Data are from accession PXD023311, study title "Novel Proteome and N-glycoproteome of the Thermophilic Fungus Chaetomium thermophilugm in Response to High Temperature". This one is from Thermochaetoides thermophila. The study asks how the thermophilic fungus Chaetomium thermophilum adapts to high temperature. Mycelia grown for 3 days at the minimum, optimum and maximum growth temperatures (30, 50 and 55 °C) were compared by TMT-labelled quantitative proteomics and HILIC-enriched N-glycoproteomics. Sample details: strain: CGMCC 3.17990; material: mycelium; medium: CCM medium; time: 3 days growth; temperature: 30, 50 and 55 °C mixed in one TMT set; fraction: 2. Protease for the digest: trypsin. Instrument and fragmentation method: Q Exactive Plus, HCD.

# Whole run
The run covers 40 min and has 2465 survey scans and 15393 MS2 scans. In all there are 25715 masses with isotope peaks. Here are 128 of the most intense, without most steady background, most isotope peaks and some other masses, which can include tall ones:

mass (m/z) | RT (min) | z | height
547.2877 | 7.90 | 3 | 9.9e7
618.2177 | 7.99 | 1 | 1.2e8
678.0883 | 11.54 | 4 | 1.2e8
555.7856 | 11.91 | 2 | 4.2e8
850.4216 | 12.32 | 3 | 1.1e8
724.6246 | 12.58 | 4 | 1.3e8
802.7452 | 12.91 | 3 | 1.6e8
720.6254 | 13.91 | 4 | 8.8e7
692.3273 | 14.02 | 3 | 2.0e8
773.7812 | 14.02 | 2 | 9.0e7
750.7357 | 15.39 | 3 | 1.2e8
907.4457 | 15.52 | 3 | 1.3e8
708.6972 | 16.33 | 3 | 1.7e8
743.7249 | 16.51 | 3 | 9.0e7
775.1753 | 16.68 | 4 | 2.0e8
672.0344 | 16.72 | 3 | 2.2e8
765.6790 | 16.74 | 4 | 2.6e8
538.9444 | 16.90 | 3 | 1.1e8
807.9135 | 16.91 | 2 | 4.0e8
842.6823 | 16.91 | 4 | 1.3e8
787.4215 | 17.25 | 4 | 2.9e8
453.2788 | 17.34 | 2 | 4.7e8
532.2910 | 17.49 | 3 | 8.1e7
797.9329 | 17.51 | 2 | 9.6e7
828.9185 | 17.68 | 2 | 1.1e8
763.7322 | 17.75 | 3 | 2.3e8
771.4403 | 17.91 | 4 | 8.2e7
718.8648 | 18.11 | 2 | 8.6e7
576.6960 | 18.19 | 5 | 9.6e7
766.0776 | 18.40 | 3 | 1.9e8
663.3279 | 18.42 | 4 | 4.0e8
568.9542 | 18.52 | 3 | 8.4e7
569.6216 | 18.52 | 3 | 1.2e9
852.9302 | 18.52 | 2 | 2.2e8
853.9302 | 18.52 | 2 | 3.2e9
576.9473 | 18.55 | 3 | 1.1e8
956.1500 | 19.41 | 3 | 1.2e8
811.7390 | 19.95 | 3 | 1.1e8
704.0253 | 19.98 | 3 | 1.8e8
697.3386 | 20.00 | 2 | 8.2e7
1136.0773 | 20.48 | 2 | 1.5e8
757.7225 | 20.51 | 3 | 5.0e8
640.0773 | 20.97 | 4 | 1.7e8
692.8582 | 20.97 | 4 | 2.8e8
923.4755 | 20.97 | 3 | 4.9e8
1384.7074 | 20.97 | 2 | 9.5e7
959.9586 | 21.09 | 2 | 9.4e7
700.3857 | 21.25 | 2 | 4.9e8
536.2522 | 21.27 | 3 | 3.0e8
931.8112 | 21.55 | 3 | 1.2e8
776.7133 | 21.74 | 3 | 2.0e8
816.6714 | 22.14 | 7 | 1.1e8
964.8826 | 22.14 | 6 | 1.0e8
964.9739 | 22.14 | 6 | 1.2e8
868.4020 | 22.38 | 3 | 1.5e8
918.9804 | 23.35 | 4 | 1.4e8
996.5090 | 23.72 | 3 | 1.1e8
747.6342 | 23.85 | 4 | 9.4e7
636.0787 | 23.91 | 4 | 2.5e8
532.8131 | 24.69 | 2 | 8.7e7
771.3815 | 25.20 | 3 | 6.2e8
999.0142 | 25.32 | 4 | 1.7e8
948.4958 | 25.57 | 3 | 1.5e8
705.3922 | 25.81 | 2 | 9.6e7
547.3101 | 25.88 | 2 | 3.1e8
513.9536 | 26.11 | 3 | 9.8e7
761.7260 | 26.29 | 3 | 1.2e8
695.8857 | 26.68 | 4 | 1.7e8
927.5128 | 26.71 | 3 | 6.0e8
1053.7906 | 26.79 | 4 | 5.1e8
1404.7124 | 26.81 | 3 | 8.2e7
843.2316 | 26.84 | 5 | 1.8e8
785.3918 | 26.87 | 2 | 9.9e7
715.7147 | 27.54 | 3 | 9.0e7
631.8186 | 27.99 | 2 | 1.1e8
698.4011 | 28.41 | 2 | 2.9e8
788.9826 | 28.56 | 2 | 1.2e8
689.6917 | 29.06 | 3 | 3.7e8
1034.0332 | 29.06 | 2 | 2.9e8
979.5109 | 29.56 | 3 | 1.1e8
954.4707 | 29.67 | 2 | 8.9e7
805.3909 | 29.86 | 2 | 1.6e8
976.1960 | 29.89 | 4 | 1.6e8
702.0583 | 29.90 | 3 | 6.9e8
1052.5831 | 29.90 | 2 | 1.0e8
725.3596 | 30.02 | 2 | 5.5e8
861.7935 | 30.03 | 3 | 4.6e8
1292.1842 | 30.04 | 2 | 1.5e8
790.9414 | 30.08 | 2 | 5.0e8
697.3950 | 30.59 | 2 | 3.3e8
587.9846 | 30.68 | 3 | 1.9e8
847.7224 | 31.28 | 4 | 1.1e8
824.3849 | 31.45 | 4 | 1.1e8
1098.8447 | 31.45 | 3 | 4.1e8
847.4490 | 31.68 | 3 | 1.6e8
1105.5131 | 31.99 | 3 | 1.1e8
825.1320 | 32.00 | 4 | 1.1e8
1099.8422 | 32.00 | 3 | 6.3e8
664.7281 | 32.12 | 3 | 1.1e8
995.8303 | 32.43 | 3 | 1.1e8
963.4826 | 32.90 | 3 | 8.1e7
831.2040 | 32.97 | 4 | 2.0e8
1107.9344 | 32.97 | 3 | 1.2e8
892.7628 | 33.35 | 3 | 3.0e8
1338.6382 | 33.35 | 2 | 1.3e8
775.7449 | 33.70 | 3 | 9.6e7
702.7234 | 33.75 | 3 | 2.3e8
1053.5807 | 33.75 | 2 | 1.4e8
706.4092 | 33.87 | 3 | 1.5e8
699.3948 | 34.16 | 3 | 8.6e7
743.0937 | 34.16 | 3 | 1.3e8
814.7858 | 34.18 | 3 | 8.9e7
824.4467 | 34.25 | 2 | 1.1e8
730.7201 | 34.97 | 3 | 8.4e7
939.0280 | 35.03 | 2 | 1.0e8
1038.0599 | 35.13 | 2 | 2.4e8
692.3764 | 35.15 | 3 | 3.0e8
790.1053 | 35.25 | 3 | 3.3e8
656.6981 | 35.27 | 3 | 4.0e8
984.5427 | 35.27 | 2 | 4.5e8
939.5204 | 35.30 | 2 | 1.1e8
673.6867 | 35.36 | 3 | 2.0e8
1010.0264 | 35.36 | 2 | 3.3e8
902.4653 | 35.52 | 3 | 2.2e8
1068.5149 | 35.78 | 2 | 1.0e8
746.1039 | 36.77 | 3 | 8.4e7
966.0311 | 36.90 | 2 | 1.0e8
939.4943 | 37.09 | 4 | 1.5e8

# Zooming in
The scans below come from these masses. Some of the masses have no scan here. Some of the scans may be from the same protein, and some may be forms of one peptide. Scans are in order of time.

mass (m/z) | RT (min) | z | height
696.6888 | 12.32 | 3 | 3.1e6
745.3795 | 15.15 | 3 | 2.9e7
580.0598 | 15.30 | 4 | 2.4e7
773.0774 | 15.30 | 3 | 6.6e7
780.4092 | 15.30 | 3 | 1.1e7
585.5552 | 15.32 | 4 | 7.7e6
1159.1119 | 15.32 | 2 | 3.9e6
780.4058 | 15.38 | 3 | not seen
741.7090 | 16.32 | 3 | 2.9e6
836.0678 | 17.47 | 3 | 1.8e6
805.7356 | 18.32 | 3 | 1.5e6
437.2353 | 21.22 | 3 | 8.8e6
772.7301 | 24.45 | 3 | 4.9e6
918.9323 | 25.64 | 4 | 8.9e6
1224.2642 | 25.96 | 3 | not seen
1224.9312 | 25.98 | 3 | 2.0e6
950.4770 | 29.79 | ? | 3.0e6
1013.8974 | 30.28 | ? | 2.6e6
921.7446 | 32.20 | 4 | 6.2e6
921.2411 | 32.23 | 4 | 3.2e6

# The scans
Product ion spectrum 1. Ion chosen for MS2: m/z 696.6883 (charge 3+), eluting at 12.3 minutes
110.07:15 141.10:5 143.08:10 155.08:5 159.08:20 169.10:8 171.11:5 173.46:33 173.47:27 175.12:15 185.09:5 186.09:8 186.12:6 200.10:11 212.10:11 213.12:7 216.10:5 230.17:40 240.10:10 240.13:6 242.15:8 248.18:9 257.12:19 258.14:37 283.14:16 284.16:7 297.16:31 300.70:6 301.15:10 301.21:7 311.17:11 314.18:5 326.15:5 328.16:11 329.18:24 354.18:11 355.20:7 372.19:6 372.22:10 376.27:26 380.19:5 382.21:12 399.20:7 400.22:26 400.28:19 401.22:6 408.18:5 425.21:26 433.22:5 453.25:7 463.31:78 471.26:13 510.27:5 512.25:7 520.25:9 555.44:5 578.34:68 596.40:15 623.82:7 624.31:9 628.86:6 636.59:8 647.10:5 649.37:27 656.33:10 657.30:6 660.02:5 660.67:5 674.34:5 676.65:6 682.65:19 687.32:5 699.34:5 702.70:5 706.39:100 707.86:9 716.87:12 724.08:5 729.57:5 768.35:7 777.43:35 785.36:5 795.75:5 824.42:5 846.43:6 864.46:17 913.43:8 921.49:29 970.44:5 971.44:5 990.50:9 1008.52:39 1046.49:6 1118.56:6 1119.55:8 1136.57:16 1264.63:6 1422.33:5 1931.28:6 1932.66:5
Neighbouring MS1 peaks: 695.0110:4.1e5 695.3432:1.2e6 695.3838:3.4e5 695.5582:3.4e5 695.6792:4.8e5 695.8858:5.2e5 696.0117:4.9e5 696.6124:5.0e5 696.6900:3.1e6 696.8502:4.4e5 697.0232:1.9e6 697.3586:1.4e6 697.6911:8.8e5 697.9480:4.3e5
Peak labels: 376.27 [y1]; 463.31 [y2]; 578.34 [y3]; 649.37 [y4]; 706.39 [y5]; 777.43 [y6]; 864.46 [y7]; 921.49 [y8]; 1008.52 [y9]; 1136.57 [y10]; 1264.63 [y11]; 716.87 [y13 2+]; 159.08 [b2]; 258.14 [b3]; 329.18 [b4]; 400.22 [b5]; 471.26 [b6]; 656.33 [b8]; 824.42 [b10]; 990.50 [y9-H2O]; 1118.56 [y10-H2O]; 1119.55 [y10-NH3]; 623.82 [y11-H2O 2+]; 624.31 [y11-NH3 2+]; 707.86 [y13-H2O 2+]; 240.13 [b3-H2O]; 311.17 [b4-H2O]; 382.21 [b5-H2O]; 453.25 [b6-H2O]; 510.27 [b7-H2O]; 372.22 [a5]; 141.10 [internal PA-CO]; 143.08 [internal AA]; 169.10 [internal PA]; 171.11 [internal AV]; 186.09 [internal GQ]; 200.10 [internal AQ]; 216.10 [internal QS]; 242.15 [internal AVA]; 257.12 [internal QQ]; 283.14 [internal GQP]; 297.16 [internal QPA]; 328.16 [internal AQQ]; 354.18 [internal AGQP]; 425.21 [internal QPAQ]; 512.25 [internal PAQQS]; 230.17 [whole tag]
Peptide call: SAVAAAGQPAQQSGSAGADSK[TMT6plex]
Confidence: near certain, 99%

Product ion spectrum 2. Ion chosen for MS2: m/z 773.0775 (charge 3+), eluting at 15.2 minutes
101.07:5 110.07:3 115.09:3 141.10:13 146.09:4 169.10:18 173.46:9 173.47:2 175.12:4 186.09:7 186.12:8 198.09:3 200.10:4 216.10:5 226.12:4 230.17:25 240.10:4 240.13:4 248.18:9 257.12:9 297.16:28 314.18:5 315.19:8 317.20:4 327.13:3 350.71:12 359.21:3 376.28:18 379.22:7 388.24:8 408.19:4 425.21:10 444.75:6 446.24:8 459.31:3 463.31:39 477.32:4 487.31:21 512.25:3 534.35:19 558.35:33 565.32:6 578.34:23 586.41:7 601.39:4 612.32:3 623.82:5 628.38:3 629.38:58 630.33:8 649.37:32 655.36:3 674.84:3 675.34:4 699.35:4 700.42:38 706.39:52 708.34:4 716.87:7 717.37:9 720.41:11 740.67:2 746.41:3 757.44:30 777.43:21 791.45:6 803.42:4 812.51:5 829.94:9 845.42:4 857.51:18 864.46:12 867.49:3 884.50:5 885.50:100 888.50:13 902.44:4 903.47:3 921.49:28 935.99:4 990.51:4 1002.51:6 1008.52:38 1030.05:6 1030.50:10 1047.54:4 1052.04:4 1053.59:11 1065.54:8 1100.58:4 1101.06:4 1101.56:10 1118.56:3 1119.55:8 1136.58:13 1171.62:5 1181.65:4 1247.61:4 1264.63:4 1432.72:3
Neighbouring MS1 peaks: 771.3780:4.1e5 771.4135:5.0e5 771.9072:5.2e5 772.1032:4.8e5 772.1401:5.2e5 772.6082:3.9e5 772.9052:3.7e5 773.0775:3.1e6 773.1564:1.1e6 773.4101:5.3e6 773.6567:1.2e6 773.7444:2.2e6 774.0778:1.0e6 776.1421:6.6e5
Relative to scan 1, this peptide measures about 229.17 Da heavier. Recurring here: that scan's y5, y6, y7, y8, y9, y10, y11 and y13 2+. Moved by the same mass: that scan's b2 to 388.24, b3 to 487.31, b4 to 558.35, b5 to 629.38, b6 to 700.42.
Peak labels: 376.28 [y1]; 463.31 [y2]; 578.34 [y3]; 649.37 [y4]; 706.39 [y5]; 777.43 [y6]; 864.46 [y7]; 921.49 [y8]; 1008.52 [y9]; 1136.58 [y10]; 1264.63 [y11]; 1432.72 [y13]; 716.87 [y13 2+]; 317.20 [b1]; 388.24 [b2]; 487.31 [b3]; 558.35 [b4]; 629.38 [b5]; 700.42 [b6]; 757.44 [b7]; 885.50 [b8]; 1053.59 [b10]; 1181.65 [b11]; 903.47 [y8-H2O]; 990.51 [y9-H2O]; 1118.56 [y10-H2O]; 1119.55 [y10-NH3]; 1247.61 [y11-NH3]; 623.82 [y11-H2O 2+]; 867.49 [b8-H2O]; 459.31 [a3]; 601.39 [a5]; 857.51 [a8]; 141.10 [internal PA-CO]; 169.10 [internal PA]; 186.09 [internal GQ]; 198.09 [internal QS-H2O]; 200.10 [internal AQ]; 216.10 [internal QS]; 226.12 [internal QP]; 257.12 [internal QQ]; 297.16 [internal QPA]; 425.21 [internal QPAQ]; 512.25 [internal PAQQS]; 101.07 [imm Q]; 230.17 [whole tag]; 717.37 [y13 2+ isotope]
Peptide call: [TMT6plex]-SAVAAAGQPAQQSGSAGADSK[TMT6plex]
Confidence: near certain, 99%

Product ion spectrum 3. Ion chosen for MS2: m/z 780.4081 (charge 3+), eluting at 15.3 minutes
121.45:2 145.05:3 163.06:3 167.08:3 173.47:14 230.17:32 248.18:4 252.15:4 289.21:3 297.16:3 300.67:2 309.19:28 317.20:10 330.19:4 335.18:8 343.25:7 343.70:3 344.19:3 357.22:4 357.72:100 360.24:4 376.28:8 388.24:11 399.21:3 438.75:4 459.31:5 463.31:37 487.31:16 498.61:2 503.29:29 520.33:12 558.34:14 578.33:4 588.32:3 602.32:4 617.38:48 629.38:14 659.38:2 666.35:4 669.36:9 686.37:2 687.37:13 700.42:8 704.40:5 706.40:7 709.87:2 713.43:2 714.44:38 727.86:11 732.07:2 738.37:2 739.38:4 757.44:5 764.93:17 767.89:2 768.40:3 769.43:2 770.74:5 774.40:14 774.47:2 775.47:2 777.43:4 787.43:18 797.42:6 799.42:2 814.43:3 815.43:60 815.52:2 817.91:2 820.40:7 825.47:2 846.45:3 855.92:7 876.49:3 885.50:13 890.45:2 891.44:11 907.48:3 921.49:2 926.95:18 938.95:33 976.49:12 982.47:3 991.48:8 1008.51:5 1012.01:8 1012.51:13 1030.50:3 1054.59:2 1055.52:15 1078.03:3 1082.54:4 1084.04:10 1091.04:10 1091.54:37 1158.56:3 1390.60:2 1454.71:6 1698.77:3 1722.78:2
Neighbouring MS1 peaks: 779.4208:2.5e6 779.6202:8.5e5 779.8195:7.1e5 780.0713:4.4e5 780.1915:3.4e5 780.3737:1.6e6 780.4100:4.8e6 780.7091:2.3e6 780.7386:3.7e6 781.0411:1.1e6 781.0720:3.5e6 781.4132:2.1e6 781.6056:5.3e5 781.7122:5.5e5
Peak labels: none made
Peptide call: not identified

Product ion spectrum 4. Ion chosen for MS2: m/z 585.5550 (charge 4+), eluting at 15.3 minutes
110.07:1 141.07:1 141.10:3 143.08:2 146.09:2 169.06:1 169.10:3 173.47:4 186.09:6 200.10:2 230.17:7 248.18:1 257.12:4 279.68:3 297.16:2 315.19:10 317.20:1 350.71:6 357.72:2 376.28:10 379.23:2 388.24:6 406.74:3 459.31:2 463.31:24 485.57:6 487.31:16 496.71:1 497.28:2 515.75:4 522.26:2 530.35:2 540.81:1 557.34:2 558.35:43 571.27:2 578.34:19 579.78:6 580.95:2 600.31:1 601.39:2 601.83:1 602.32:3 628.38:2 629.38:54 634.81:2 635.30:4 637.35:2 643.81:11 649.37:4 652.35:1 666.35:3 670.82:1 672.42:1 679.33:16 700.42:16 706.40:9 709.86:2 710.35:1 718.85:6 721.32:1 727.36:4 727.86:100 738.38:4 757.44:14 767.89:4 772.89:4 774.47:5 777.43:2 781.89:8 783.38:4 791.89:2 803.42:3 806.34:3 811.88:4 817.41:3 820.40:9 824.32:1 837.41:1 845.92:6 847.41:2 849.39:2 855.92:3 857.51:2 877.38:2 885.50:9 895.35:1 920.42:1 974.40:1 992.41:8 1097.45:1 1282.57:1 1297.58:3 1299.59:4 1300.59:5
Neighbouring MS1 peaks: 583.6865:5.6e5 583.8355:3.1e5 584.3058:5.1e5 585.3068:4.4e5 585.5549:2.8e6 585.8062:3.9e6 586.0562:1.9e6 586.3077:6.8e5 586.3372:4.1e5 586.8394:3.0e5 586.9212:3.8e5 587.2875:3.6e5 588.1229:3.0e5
Peak labels: none made
Peptide call: unknown

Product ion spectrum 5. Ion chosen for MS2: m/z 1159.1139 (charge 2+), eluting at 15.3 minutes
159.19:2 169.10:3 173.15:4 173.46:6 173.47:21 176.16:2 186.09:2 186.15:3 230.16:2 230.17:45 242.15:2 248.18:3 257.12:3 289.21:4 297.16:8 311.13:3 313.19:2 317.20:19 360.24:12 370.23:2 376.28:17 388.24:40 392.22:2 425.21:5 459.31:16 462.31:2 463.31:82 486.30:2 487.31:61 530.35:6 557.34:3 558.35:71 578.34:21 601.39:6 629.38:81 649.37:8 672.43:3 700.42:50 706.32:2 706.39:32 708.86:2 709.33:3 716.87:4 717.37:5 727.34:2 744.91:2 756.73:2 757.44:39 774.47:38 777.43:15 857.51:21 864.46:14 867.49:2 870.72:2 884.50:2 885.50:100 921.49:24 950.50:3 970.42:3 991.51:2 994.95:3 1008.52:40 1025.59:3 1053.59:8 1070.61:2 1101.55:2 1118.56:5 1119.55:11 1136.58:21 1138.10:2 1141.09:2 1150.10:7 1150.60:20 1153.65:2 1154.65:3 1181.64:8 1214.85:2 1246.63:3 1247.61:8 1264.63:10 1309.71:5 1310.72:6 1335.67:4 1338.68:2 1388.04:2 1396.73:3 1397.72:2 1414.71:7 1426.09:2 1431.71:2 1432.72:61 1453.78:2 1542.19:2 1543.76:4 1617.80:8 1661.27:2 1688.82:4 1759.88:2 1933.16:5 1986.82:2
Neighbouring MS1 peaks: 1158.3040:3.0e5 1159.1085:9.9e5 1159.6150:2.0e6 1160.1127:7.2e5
The same neutral mass as scan 2, in a different charge state and at about the same time. Recurring here: scan 2's y6, y7, y8, y9, y10, y11, y13 and y13 2+.
Peak labels: 376.28 [y1]; 463.31 [y2]; 578.34 [y3]; 649.37 [y4]; 706.39 [y5]; 777.43 [y6]; 864.46 [y7]; 921.49 [y8]; 1008.52 [y9]; 1136.58 [y10]; 1264.63 [y11]; 1335.67 [y12]; 1432.72 [y13]; 716.87 [y13 2+]; 1617.80 [y15]; 1759.88 [y17]; 317.20 [b1]; 388.24 [b2]; 487.31 [b3]; 558.35 [b4]; 629.38 [b5]; 700.42 [b6]; 757.44 [b7]; 885.50 [b8]; 1053.59 [b10]; 1181.64 [b11]; 1309.71 [b12]; 1396.73 [b13]; 1118.56 [y10-H2O]; 1119.55 [y10-NH3]; 1246.63 [y11-H2O]; 1247.61 [y11-NH3]; 1414.71 [y13-H2O]; 1543.76 [y14-NH3]; 370.23 [b2-H2O]; 867.49 [b8-H2O]; 289.21 [a1]; 360.24 [a2]; 459.31 [a3]; 530.35 [a4]; 601.39 [a5]; 672.43 [a6]; 857.51 [a8]; 1025.59 [a10]; 1153.65 [a11]; 1150.10 [prec-H2O 2+]; 1150.60 [prec-NH3 2+]; 169.10 [internal PA]; 186.09 [internal GQ]; 242.15 [internal AVA]; 257.12 [internal QQ]; 297.16 [internal QPA]; 313.19 [internal AVAA]; 425.21 [internal QPAQ]; 230.17 [whole tag]; 717.37 [y13 2+ isotope]; 1154.65 [a11 isotope]; 1310.72 [b12 isotope]
Peptide call: [TMT6plex]-SAVAAAGQPAQQSGSAGADSK[TMT6plex]
Confidence: near certain, 99%

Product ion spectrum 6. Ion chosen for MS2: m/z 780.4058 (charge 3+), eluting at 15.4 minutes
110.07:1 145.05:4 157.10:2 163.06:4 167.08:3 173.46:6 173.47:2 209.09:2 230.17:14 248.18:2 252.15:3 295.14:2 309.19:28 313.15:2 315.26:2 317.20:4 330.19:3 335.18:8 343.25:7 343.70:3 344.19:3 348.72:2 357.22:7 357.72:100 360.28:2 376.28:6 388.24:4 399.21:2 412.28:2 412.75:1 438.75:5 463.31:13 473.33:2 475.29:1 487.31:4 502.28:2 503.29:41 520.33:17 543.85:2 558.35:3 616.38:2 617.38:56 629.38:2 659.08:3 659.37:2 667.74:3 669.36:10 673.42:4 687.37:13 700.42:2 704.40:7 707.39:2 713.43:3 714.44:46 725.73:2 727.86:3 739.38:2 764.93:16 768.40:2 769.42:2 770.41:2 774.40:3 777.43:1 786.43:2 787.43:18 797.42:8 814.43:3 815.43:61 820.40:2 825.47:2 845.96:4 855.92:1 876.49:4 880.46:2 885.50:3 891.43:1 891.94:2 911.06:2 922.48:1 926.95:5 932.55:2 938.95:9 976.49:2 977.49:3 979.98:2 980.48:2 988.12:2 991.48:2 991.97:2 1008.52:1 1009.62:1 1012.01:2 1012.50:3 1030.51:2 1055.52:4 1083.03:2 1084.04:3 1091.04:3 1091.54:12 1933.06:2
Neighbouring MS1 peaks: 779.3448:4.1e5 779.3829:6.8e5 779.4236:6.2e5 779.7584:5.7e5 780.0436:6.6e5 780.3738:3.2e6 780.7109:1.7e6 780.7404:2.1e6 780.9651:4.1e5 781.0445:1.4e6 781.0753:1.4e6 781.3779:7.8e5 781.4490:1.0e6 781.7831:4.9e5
Peak labels: 376.28 [y1]; 463.31 [y2]; 1030.51 [y9]; 727.86 [y13 2+]; 820.40 [y15 2+]; 855.92 [y16 2+]; 891.43 [y17 2+]; 926.95 [y18 2+]; 976.49 [y19 2+]; 1012.01 [y20 2+]; 317.20 [b1]; 388.24 [b2]; 487.31 [b3]; 558.35 [b4]; 629.38 [b5]; 700.42 [b6]; 885.50 [b8]; 774.40 [prec-H2O 3+]; 230.17 [whole tag]; 891.94 [y17 2+ isotope]; 1012.50 [y20 2+ isotope]
Peptide call: [TMT6plex]-SAVAAAGQPAQQSGSAGADSK[TMT6plex] plus a sodium ion in place of a proton (+21.982 Da), site not determined
Confidence: toss-up, 40%
Close rivals: something else, toss-up, 60%

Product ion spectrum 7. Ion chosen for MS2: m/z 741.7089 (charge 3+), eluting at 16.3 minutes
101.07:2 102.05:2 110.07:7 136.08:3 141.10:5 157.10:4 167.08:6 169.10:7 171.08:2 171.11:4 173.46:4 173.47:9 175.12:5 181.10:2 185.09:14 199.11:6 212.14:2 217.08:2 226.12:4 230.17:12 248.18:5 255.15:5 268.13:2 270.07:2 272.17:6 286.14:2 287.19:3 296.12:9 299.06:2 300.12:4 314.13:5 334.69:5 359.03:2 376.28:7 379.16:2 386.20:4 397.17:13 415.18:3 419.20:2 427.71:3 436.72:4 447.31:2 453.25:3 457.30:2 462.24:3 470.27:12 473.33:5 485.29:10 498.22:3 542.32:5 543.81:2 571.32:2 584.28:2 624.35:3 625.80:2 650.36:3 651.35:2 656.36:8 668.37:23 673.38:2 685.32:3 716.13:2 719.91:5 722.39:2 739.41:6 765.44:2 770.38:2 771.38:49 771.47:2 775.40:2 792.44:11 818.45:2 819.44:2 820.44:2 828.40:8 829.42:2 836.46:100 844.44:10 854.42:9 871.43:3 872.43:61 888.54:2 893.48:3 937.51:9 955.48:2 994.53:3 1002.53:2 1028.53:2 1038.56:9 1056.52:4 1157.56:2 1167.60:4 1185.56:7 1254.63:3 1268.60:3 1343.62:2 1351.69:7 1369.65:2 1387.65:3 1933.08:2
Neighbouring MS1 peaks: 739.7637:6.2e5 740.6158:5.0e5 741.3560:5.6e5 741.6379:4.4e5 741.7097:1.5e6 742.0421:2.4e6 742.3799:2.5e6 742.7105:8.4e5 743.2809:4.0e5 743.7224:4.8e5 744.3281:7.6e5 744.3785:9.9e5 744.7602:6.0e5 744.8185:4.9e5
Peak labels: 175.12 [y1]; 272.17 [y2]; 470.27 [y4]; 571.32 [y5]; 668.37 [y6]; 334.69 [y6 2+]; 739.41 [y7]; 836.46 [y8]; 937.51 [y9]; 1038.56 [y10]; 1167.60 [y11]; 1254.63 [y12]; 1351.69 [y13]; 287.19 [b1]; 485.29 [b3]; 542.32 [b4]; 656.36 [b5]; 771.38 [b6]; 872.43 [b7]; 1056.52 [b9]; 1185.56 [b10]; 1387.65 [b12]; 255.15 [y2-NH3]; 453.25 [y4-NH3]; 650.36 [y6-H2O]; 651.35 [y6-NH3]; 818.45 [y8-H2O]; 819.44 [y8-NH3]; 854.42 [b7-H2O]; 1268.60 [b11-H2O]; 1369.65 [b12-H2O]; 457.30 [a3]; 844.44 [a7]; 1157.56 [a10]; 141.10 [internal PA-CO]; 157.10 [internal PS-CO]; 167.08 [internal PS-H2O]; 169.10 [internal PA]; 171.11 [internal PT-CO]; 181.10 [internal PT-H2O]; 185.09 [internal PS]; 199.11 [internal PT]; 217.08 [internal DT]; 268.13 [internal TPS-H2O]; 286.14 [internal TPS]; 296.12 [internal DTP-H2O]; 314.13 [internal DTP]; 415.18 [internal TPSE]; 102.05 [imm E]; 230.17 [whole tag]
Peptide call: [TMT6plex]-GPTGNDTPSETTPAPTPTPR
Confidence: near certain, 99%

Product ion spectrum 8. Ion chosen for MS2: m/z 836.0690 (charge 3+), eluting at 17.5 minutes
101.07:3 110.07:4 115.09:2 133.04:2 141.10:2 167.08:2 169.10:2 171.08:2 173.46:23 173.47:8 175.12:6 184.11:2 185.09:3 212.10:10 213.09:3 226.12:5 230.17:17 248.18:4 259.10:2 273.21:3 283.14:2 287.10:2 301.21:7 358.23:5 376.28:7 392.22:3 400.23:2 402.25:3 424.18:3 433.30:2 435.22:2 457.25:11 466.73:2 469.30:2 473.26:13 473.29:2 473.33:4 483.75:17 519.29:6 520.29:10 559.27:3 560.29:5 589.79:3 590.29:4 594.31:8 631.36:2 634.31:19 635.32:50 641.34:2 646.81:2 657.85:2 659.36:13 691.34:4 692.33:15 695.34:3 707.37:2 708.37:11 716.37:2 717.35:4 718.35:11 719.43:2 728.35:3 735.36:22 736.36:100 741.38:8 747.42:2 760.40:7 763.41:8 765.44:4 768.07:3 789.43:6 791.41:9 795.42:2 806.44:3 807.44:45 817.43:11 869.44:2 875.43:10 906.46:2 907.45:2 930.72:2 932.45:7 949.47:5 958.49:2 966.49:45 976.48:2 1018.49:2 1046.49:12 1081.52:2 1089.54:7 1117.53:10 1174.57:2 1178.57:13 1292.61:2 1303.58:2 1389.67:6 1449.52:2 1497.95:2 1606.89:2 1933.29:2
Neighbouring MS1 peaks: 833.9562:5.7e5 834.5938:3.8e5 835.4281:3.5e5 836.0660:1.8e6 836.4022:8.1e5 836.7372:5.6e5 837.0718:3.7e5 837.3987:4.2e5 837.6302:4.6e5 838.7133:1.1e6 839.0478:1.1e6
Peak labels: 175.12 [y1]; 400.23 [y3]; 457.25 [y4]; 594.31 [y5]; 741.38 [y6]; 869.44 [y7]; 435.22 [y7 2+]; 966.49 [y8]; 483.75 [y8 2+]; 1081.52 [y9]; 1178.57 [y10]; 589.79 [y10 2+]; 1292.61 [y11]; 646.81 [y11 2+]; 1389.67 [y12]; 695.34 [y12 2+]; 358.23 [b1]; 473.26 [b2]; 560.29 [b3]; 659.36 [b4]; 760.40 [b5]; 875.43 [b6]; 932.45 [b7]; 1046.49 [b8]; 1117.53 [b9]; 949.47 [y8-NH3]; 641.34 [b4-H2O]; 631.36 [a4]; 1089.54 [a9]; 283.14 [internal NAP]; 287.10 [internal N[Deamidated]GN]; 424.18 [internal PNPD]; 101.07 [imm Q]; 110.07 [imm H]; 230.17 [whole tag]; 590.29 [y10 2+ isotope]
Peptide call: [TMT6plex]-QN[Deamidated]SVTN[Deamidated]GNAPNPDPQFHGPQR
Confidence: near certain, 98%

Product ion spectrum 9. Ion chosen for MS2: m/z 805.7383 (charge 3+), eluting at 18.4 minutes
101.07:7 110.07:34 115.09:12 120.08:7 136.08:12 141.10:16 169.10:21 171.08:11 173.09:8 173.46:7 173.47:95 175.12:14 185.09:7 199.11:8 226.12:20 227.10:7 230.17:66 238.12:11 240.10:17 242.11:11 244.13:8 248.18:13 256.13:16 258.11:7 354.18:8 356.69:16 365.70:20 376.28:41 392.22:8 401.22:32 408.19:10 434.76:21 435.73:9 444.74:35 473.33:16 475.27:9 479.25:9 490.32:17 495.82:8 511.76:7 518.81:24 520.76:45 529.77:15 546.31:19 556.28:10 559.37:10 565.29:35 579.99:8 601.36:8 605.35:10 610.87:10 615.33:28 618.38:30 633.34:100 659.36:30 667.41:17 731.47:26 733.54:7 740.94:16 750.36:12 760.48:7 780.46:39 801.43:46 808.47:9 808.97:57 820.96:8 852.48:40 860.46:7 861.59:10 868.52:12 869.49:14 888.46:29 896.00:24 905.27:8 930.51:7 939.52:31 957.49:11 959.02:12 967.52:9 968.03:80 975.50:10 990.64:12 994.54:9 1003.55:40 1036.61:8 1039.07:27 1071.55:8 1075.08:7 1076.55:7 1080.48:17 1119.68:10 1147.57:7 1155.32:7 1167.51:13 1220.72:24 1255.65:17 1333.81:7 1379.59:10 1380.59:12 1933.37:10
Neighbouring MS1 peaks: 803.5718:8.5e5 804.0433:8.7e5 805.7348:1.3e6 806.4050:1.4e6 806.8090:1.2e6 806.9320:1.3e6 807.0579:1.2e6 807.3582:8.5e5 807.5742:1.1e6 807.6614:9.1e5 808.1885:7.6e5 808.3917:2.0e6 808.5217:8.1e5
Peak labels: 376.28 [y1]; 490.32 [y2]; 618.38 [y3]; 731.47 [y4]; 868.52 [y5]; 434.76 [y5 2+]; 1036.61 [y7]; 518.81 [y7 2+]; 750.36 [b5]; 1080.48 [b8]; 1167.51 [b9]; 1379.59 [b11]; 601.36 [y3-NH3]; 659.36 [y10-H2O 2+]; 101.07 [imm Q]; 110.07 [imm H]; 136.08 [imm Y]; 230.17 [whole tag]; 1380.59 [b11 isotope]
Peptide call: [TMT6plex]-NYGGESQDSPDPAHLQNK[TMT6plex]
Confidence: near certain, 99%

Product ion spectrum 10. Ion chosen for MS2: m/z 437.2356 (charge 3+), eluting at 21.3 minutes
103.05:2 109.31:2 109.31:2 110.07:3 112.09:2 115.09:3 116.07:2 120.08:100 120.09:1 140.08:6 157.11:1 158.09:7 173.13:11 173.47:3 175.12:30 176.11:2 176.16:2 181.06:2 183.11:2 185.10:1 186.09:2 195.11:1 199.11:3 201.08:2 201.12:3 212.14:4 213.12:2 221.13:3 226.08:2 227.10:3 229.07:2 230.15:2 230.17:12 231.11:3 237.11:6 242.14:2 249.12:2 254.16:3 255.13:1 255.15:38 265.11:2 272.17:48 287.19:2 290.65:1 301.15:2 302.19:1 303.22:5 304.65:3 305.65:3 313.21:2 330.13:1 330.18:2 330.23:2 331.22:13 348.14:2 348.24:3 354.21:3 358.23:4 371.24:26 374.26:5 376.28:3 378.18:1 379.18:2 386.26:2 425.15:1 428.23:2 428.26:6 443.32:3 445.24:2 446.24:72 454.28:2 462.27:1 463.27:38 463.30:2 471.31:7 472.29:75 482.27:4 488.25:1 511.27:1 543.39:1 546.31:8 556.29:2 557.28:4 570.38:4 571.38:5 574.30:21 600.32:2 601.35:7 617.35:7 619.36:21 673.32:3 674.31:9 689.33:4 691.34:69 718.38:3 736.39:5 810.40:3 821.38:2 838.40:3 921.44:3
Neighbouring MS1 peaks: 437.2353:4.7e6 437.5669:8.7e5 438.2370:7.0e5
Peak labels: 175.12 [y1]; 272.17 [y2]; 371.24 [y3]; 472.29 [y4]; 619.36 [y5]; 331.22 [b1]; 446.24 [b2]; 574.30 [b3]; 689.33 [b4]; 157.11 [y1-H2O]; 158.09 [y1-NH3]; 254.16 [y2-H2O]; 255.15 [y2-NH3]; 354.21 [y3-NH3]; 454.28 [y4-H2O]; 601.35 [y5-H2O]; 428.23 [b2-H2O]; 556.29 [b3-H2O]; 557.28 [b3-NH3]; 303.22 [a1]; 546.31 [a3]; 173.13 [internal TV-CO]; 183.11 [internal TV-H2O]; 201.12 [internal TV]; 221.13 [internal FT-CO]; 231.11 [internal FT-H2O]; 249.12 [internal FT]; 112.09 [imm R-NH3]; 120.08 [imm F]; 230.17 [whole tag]
Peptide call: [TMT6plex]-TDQN[Deamidated]FTVPR with an M+2 precursor
Confidence: very likely, 90%

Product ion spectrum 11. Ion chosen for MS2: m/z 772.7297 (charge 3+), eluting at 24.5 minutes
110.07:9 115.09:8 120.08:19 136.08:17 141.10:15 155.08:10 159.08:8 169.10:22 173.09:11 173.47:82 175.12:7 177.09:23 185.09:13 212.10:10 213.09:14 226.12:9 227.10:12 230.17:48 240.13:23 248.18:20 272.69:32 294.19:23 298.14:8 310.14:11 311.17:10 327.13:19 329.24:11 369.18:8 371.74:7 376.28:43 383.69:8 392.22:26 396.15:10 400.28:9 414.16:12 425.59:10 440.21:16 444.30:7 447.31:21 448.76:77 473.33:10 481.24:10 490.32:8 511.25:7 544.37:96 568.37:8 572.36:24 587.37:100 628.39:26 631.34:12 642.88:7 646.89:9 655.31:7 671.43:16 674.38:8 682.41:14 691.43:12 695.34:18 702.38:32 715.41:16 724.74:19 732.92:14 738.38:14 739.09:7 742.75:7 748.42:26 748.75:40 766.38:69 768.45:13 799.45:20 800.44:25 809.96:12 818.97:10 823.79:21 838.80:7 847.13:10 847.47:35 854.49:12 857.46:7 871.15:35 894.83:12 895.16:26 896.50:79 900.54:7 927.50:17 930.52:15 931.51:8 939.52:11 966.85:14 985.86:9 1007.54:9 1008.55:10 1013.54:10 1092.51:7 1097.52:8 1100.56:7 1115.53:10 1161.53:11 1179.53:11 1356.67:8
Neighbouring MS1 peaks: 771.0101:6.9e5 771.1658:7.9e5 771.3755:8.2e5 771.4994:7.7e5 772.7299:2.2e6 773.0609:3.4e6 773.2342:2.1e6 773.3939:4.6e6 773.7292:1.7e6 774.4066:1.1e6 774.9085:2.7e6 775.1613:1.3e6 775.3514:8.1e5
Peak labels: 376.28 [y1]; 490.32 [y2]; 587.37 [y3]; 294.19 [y3 2+]; 799.45 [y5]; 896.50 [y6]; 448.76 [y6 2+]; 695.34 [b4]; 766.38 [b5]; 1092.51 [b9]; 1179.53 [b10]; 1007.54 [y7-NH3]; 631.34 [b4-CH4SO]; 702.38 [b5-CH4SO]; 1115.53 [b10-CH4SO]; 1161.53 [b10-H2O]; 1356.67 [b12-CH4SO]; 738.38 [a5]; 212.10 [internal PGG]; 226.12 [internal APG]; 310.14 [internal PPD]; 327.13 [internal DPN]; 414.16 [internal PGGDS]; 120.08 [imm F]; 230.17 [whole tag]; 1008.55 [y7-NH3 isotope]
Peptide call: [TMT6plex]-M[Oxidation]FGNAPGGDSIQPPDPNK[TMT6plex]
Confidence: near certain, 99%

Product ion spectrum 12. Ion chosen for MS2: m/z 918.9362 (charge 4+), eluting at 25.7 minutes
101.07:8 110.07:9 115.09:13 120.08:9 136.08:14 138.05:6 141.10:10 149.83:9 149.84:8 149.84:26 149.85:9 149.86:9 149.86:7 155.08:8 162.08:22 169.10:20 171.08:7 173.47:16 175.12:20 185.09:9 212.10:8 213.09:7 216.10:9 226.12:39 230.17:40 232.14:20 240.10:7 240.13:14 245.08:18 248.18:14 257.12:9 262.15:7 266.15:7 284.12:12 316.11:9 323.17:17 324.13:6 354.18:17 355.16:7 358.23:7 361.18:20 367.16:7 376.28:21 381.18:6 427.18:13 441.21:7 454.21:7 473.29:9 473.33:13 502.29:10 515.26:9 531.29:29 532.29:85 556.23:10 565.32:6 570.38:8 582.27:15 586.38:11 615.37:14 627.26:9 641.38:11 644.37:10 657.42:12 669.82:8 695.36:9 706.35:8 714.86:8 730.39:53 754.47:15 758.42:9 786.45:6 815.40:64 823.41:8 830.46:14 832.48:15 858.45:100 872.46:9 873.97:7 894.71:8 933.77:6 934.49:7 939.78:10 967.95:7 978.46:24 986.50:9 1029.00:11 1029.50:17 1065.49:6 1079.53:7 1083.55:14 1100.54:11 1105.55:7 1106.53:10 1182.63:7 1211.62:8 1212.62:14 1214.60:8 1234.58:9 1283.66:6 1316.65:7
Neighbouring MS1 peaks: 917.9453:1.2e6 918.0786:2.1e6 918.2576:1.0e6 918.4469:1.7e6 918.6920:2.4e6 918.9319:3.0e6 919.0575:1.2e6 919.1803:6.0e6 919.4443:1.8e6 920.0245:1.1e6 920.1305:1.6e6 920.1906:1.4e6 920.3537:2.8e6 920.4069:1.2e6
Peak labels: 175.12 [y1]; 532.29 [y4]; 815.40 [y7]; 978.46 [y8]; 1106.53 [y9]; 1234.58 [y10]; 1029.50 [y17 2+]; 502.29 [b3]; 615.37 [b4]; 730.39 [b5]; 858.45 [b6]; 1211.62 [b9]; 515.26 [y4-NH3]; 830.46 [a6]; 284.12 [internal PGE]; 323.17 [internal PPQ]; 354.18 [internal QPQ]; 381.18 [internal PGEP]; 441.21 [internal PQQS]; 454.21 [internal PPQM]; 582.27 [internal PPQMQ]; 695.36 [internal PPQMQL]; 101.07 [imm Q]; 136.08 [imm Y]; 230.17 [whole tag]; 1212.62 [b9 isotope]
Peptide call: [TMT6plex]-GQSLDQPQQSQTSPPQMQLQ[Deamidated]QQYPGEPPYR with an M+1 precursor
Confidence: long shot, 10%
Close rivals: [TMT6plex]-GQSLDQPQQSQ[Deamidated]TSPPQMQLQQQYPGEPPYR with an M+1 precursor, long shot, 10%; [TMT6plex]-GQSLDQPQQSQ[Deamidated]TSPPQMQ[Deamidated]LQQQYPGEPPYR, long shot, 10%; [TMT6plex]-GQSLDQPQQSQ[Deamidated]TSPPQMQLQ[Deamidated]QQYPGEPPYR, long shot, 10%; something else, toss-up, 60%

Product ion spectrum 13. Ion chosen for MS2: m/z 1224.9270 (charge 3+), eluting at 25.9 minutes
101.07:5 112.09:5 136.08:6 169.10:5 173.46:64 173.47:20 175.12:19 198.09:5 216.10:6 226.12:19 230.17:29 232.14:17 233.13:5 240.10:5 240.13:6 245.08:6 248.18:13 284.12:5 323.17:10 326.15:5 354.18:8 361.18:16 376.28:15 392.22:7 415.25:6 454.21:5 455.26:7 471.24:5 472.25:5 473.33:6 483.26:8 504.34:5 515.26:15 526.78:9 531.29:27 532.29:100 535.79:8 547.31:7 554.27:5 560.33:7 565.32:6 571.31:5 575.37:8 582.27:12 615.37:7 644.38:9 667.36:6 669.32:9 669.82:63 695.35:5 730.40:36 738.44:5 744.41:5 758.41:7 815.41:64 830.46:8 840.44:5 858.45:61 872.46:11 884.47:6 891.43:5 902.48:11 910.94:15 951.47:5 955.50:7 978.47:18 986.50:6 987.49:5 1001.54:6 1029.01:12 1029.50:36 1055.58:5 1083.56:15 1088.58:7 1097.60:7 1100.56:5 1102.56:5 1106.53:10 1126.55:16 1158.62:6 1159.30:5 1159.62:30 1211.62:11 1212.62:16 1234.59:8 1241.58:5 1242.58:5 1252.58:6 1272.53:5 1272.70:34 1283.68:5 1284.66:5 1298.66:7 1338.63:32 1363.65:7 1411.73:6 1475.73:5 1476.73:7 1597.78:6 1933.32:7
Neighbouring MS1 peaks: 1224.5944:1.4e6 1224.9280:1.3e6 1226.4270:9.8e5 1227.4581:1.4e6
Peak labels: 175.12 [y1]; 532.29 [y4]; 815.41 [y7]; 978.47 [y8]; 1106.53 [y9]; 1234.59 [y10]; 1475.73 [y12]; 1029.01 [y17 2+]; 415.25 [b2]; 615.37 [b4]; 730.40 [b5]; 858.45 [b6]; 955.50 [b7]; 1083.56 [b8]; 1211.62 [b9]; 1298.66 [b10]; 515.26 [y4-NH3]; 840.44 [b6-H2O]; 1597.78 [b13-NH3]; 830.46 [a6]; 284.12 [internal PGE]; 323.17 [internal PPQ]; 354.18 [internal QPQ]; 454.21 [internal PPQM]; 582.27 [internal PPQMQ]; 101.07 [imm Q]; 112.09 [imm R-NH3]; 136.08 [imm Y]; 230.17 [whole tag]; 1029.50 [y17 2+ isotope]; 1212.62 [b9 isotope]; 1476.73 [y12 isotope]
Peptide call: [TMT6plex]-GQSLDQPQQSQTSPPQMQLQQQYPGEPPYR with an M+2 precursor
Confidence: long shot, 25%
Close rivals: [TMT6plex]-GQSLDQPQQSQTSPPQMQ[Deamidated]LQQQYPGEPPYR with an M+1 precursor, long shot, 25%; [TMT6plex]-GQSLDQPQQSQTSPPQ[Deamidated]MQLQQQYPGEPPYR with an M+1 precursor, long shot, 20%; [TMT6plex]-GQSLDQPQQSQ[Deamidated]TSPPQMQLQQQYPGEPPYR with an M+1 precursor, long shot, 15%

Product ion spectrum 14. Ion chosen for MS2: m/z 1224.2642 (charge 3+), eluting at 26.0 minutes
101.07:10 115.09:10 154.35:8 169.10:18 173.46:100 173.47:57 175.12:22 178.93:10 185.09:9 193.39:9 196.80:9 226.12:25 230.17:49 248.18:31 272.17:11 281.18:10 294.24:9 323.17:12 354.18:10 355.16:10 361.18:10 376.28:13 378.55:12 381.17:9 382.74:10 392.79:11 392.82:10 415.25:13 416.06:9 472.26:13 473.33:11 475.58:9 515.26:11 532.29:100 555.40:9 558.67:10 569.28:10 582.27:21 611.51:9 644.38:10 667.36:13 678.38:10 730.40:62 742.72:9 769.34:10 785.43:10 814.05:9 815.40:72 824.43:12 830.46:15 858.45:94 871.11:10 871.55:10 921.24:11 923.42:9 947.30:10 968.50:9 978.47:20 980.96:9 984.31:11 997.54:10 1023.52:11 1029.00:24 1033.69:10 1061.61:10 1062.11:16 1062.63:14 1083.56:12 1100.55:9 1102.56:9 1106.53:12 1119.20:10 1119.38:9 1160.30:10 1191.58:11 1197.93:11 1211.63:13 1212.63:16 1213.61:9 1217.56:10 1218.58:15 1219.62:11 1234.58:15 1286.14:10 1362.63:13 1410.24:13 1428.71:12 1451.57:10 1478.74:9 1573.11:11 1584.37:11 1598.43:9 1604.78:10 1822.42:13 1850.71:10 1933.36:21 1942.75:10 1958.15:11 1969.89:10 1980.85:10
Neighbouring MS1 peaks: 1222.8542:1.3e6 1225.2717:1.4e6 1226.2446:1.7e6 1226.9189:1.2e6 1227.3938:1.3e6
Peak labels: 175.12 [y1]; 532.29 [y4]; 815.40 [y7]; 978.47 [y8]; 1106.53 [y9]; 1234.58 [y10]; 1362.63 [y11]; 1029.00 [y17 2+]; 415.25 [b2]; 730.40 [b5]; 858.45 [b6]; 1083.56 [b8]; 1211.63 [b9]; 515.26 [y4-NH3]; 1217.56 [y10-NH3]; 830.46 [a6]; 323.17 [internal PPQ]; 354.18 [internal QPQ]; 582.27 [internal PPQMQ]; 101.07 [imm Q]; 230.17 [whole tag]; 1212.63 [b9 isotope]; 1218.58 [y10-NH3 isotope]
Peptide call: [TMT6plex]-GQSLDQPQQSQTSPPQMQLQQQYPGEPPYR
Confidence: very likely, 90%

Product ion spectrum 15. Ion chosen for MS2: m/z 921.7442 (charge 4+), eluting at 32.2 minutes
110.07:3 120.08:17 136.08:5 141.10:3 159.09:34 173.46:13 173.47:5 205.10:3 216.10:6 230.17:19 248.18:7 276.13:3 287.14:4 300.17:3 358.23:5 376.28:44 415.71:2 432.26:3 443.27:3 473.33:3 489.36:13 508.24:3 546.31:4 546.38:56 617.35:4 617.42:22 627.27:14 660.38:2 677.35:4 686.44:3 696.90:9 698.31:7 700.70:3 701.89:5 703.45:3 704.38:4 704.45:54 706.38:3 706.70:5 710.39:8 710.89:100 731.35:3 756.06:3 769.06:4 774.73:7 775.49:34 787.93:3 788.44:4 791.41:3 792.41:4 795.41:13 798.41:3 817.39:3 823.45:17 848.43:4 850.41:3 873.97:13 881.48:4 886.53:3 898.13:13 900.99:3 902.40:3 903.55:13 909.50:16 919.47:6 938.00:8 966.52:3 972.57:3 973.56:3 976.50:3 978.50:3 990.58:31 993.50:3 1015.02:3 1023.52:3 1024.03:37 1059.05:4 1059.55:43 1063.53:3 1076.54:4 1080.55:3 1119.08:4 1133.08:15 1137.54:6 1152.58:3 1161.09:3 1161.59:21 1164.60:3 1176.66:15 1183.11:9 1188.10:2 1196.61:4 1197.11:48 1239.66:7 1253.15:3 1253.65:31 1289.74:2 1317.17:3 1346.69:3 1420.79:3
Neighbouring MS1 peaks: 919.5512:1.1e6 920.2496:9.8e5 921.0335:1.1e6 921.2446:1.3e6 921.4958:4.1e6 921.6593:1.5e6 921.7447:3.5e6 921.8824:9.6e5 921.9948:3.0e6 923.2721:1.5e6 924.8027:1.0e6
Peak labels: 376.28 [y1]; 489.36 [y2]; 546.38 [y3]; 617.42 [y4]; 704.45 [y5]; 775.49 [y6]; 903.55 [y7]; 990.58 [y8]; 1176.66 [y9]; 1289.74 [y10]; 358.23 [b1]; 546.31 [b3]; 617.35 [b4]; 704.38 [b5]; 791.41 [b6]; 848.43 [b7]; 919.47 [b8]; 976.50 [b9]; 1063.53 [b10]; 1420.79 [b11]; 710.89 [b11 2+]; 787.93 [b13 2+]; 823.45 [b14 2+]; 873.97 [b15 2+]; 909.50 [b16 2+]; 938.00 [b17 2+]; 966.52 [b18 2+]; 1024.03 [b19 2+]; 1059.55 [b20 2+]; 1133.08 [b21 2+]; 1161.59 [b22 2+]; 1197.11 [b23 2+]; 1253.65 [b24 2+]; 1346.69 [b25 2+]; 686.44 [y5-H2O]; 886.53 [y7-NH3]; 443.27 [y7-H2O 2+]; 972.57 [y8-H2O]; 973.56 [y8-NH3]; 701.89 [b11-H2O 2+]; 900.99 [b16-NH3 2+]; 1015.02 [b19-H2O 2+]; 1152.58 [b22-H2O 2+]; 1188.10 [b23-H2O 2+]; 205.10 [internal FG]; 216.10 [internal SQ]; 276.13 [internal AFG]; 287.14 [internal SQA]; 300.17 [internal LW]; 120.08 [imm F]; 159.09 [imm W]; 230.17 [whole tag]; 788.44 [b13 2+ isotope]; 792.41 [b6 isotope]
Peptide call: [TMT6plex]-QSTASSGAGSK[TMT6plex]PGATAGGDAFGALWSQASAGLK[TMT6plex] with an M+2 precursor
Confidence: near certain, 99%

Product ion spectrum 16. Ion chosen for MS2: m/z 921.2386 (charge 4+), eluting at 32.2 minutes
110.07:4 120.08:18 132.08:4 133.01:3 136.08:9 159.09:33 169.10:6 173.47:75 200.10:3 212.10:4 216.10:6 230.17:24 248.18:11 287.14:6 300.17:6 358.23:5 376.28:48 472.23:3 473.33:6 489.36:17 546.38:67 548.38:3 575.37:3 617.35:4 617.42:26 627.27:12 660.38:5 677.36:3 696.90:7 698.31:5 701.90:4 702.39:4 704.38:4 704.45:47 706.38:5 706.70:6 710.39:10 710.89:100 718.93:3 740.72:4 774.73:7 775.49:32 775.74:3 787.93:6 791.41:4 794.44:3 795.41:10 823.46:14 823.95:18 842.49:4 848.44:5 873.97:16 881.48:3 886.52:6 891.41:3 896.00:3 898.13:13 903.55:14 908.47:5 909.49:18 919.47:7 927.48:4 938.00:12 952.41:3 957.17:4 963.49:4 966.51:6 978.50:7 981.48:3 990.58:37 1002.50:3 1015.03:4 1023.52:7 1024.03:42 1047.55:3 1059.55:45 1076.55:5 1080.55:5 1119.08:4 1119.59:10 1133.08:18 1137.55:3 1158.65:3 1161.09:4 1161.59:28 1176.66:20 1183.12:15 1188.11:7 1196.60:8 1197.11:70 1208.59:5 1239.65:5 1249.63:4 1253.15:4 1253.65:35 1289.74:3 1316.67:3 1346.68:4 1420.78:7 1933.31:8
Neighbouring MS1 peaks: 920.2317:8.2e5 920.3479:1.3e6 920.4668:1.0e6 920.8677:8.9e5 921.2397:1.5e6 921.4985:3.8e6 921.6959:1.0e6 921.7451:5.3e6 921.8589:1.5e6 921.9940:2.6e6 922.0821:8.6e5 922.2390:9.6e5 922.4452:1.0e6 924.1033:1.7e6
Peak labels: 376.28 [y1]; 489.36 [y2]; 546.38 [y3]; 617.42 [y4]; 704.45 [y5]; 775.49 [y6]; 903.55 [y7]; 990.58 [y8]; 1176.66 [y9]; 1289.74 [y10]; 358.23 [b1]; 617.35 [b4]; 704.38 [b5]; 791.41 [b6]; 848.44 [b7]; 919.47 [b8]; 1420.78 [b11]; 710.89 [b11 2+]; 787.93 [b13 2+]; 823.46 [b14 2+]; 873.97 [b15 2+]; 909.49 [b16 2+]; 938.00 [b17 2+]; 966.51 [b18 2+]; 1024.03 [b19 2+]; 1059.55 [b20 2+]; 1133.08 [b21 2+]; 1161.59 [b22 2+]; 1197.11 [b23 2+]; 1253.65 [b24 2+]; 1346.68 [b25 2+]; 886.52 [y7-NH3]; 1158.65 [y9-H2O]; 1015.03 [b19-H2O 2+]; 1188.11 [b23-H2O 2+]; 200.10 [internal QA]; 216.10 [internal SQ]; 287.14 [internal SQA]; 300.17 [internal LW]; 120.08 [imm F]; 159.09 [imm W]; 230.17 [whole tag]; 823.95 [b14 2+ isotope]
Peptide call: [TMT6plex]-QSTASSGAGSK[TMT6plex]PGATAGGDAFGALWSQASAGLK[TMT6plex]
Confidence: near certain, 99%

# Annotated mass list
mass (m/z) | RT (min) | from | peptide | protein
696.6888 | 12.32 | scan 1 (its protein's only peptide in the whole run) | SAVAAAGQPAQQSGSAGADSK[TMT6plex] | Translation initiation factor eIF2B subunit delta (G0S811) (rests on one peptide)
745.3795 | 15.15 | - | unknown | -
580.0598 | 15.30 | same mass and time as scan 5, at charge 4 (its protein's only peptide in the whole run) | [TMT6plex]-SAVAAAGQPAQQSGSAGADSK[TMT6plex] | Translation initiation factor eIF2B subunit delta (G0S811) (rests on one peptide)
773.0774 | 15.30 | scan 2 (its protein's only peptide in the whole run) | [TMT6plex]-SAVAAAGQPAQQSGSAGADSK[TMT6plex] | Translation initiation factor eIF2B subunit delta (G0S811) (rests on one peptide)
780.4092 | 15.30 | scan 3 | unknown | -
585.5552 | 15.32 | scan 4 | unknown | -
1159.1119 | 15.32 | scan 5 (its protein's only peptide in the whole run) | [TMT6plex]-SAVAAAGQPAQQSGSAGADSK[TMT6plex] | Translation initiation factor eIF2B subunit delta (G0S811) (rests on one peptide)
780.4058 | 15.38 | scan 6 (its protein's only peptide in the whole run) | [TMT6plex]-SAVAAAGQPAQQSGSAGADSK[TMT6plex] with a sodium ion in place of a proton (+21.982 Da); the site is not settled (only a guess) | Translation initiation factor eIF2B subunit delta (G0S811), if the peptide is right (rests on one peptide)
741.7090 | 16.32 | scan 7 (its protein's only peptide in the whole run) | [TMT6plex]-GPTGNDTPSETTPAPTPTPR | Phospholipid:diacylglycerol acyltransferase-like protein (G0SAZ8) (rests on one peptide)
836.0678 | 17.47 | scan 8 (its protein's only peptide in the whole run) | [TMT6plex]-QN[Deamidated]SVTN[Deamidated]GNAPNPDPQFHGPQR | Homoserine o-acetyltransferase-like protein (G0S892) (rests on one peptide)
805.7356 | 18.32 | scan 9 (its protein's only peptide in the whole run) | [TMT6plex]-NYGGESQDSPDPAHLQNK[TMT6plex] | Exportin-T (G0SHK4) (rests on one peptide)
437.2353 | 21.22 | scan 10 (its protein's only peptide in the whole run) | [TMT6plex]-TDQN[Deamidated]FTVPR with an M+2 precursor | Phospholipid:diacylglycerol acyltransferase-like protein (G0SAZ8) (rests on one peptide)
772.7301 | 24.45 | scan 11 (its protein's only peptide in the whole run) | [TMT6plex]-M[Oxidation]FGNAPGGDSIQPPDPNK[TMT6plex] | Alpha-mannosidase (G0SGP6) (rests on one peptide)
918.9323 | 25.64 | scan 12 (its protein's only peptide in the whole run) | [TMT6plex]-GQSLDQPQQSQTSPPQMQLQ[Deamidated]QQYPGEPPYR with an M+1 precursor (only a guess) | Putative cell fusion protein (G0S1S1), if the peptide is right (rests on one peptide)
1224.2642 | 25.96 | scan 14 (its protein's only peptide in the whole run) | [TMT6plex]-GQSLDQPQQSQTSPPQMQLQQQYPGEPPYR | Putative cell fusion protein (G0S1S1) (rests on one peptide)
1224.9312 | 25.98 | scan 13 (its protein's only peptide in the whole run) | [TMT6plex]-GQSLDQPQQSQTSPPQMQLQQQYPGEPPYR with an M+2 precursor (uncertain) | Putative cell fusion protein (G0S1S1) (rests on one peptide)
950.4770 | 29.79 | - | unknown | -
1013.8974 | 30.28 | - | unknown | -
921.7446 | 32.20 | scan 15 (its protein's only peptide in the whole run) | [TMT6plex]-QSTASSGAGSK[TMT6plex]PGATAGGDAFGALWSQASAGLK[TMT6plex] with an M+2 precursor | ENTH domain-containing protein (G0SBZ9) (rests on one peptide)
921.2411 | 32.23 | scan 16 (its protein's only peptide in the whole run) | [TMT6plex]-QSTASSGAGSK[TMT6plex]PGATAGGDAFGALWSQASAGLK[TMT6plex] | ENTH domain-containing protein (G0SBZ9) (rests on one peptide)

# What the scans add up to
- Scans 7 and 10: 2 peptides of Phospholipid:diacylglycerol acyltransferase-like protein (CTHT_0048370, G0SAZ8, Chaetomium thermophilum). These scans cover residues 9-28 and 414-422 of its 637 residues.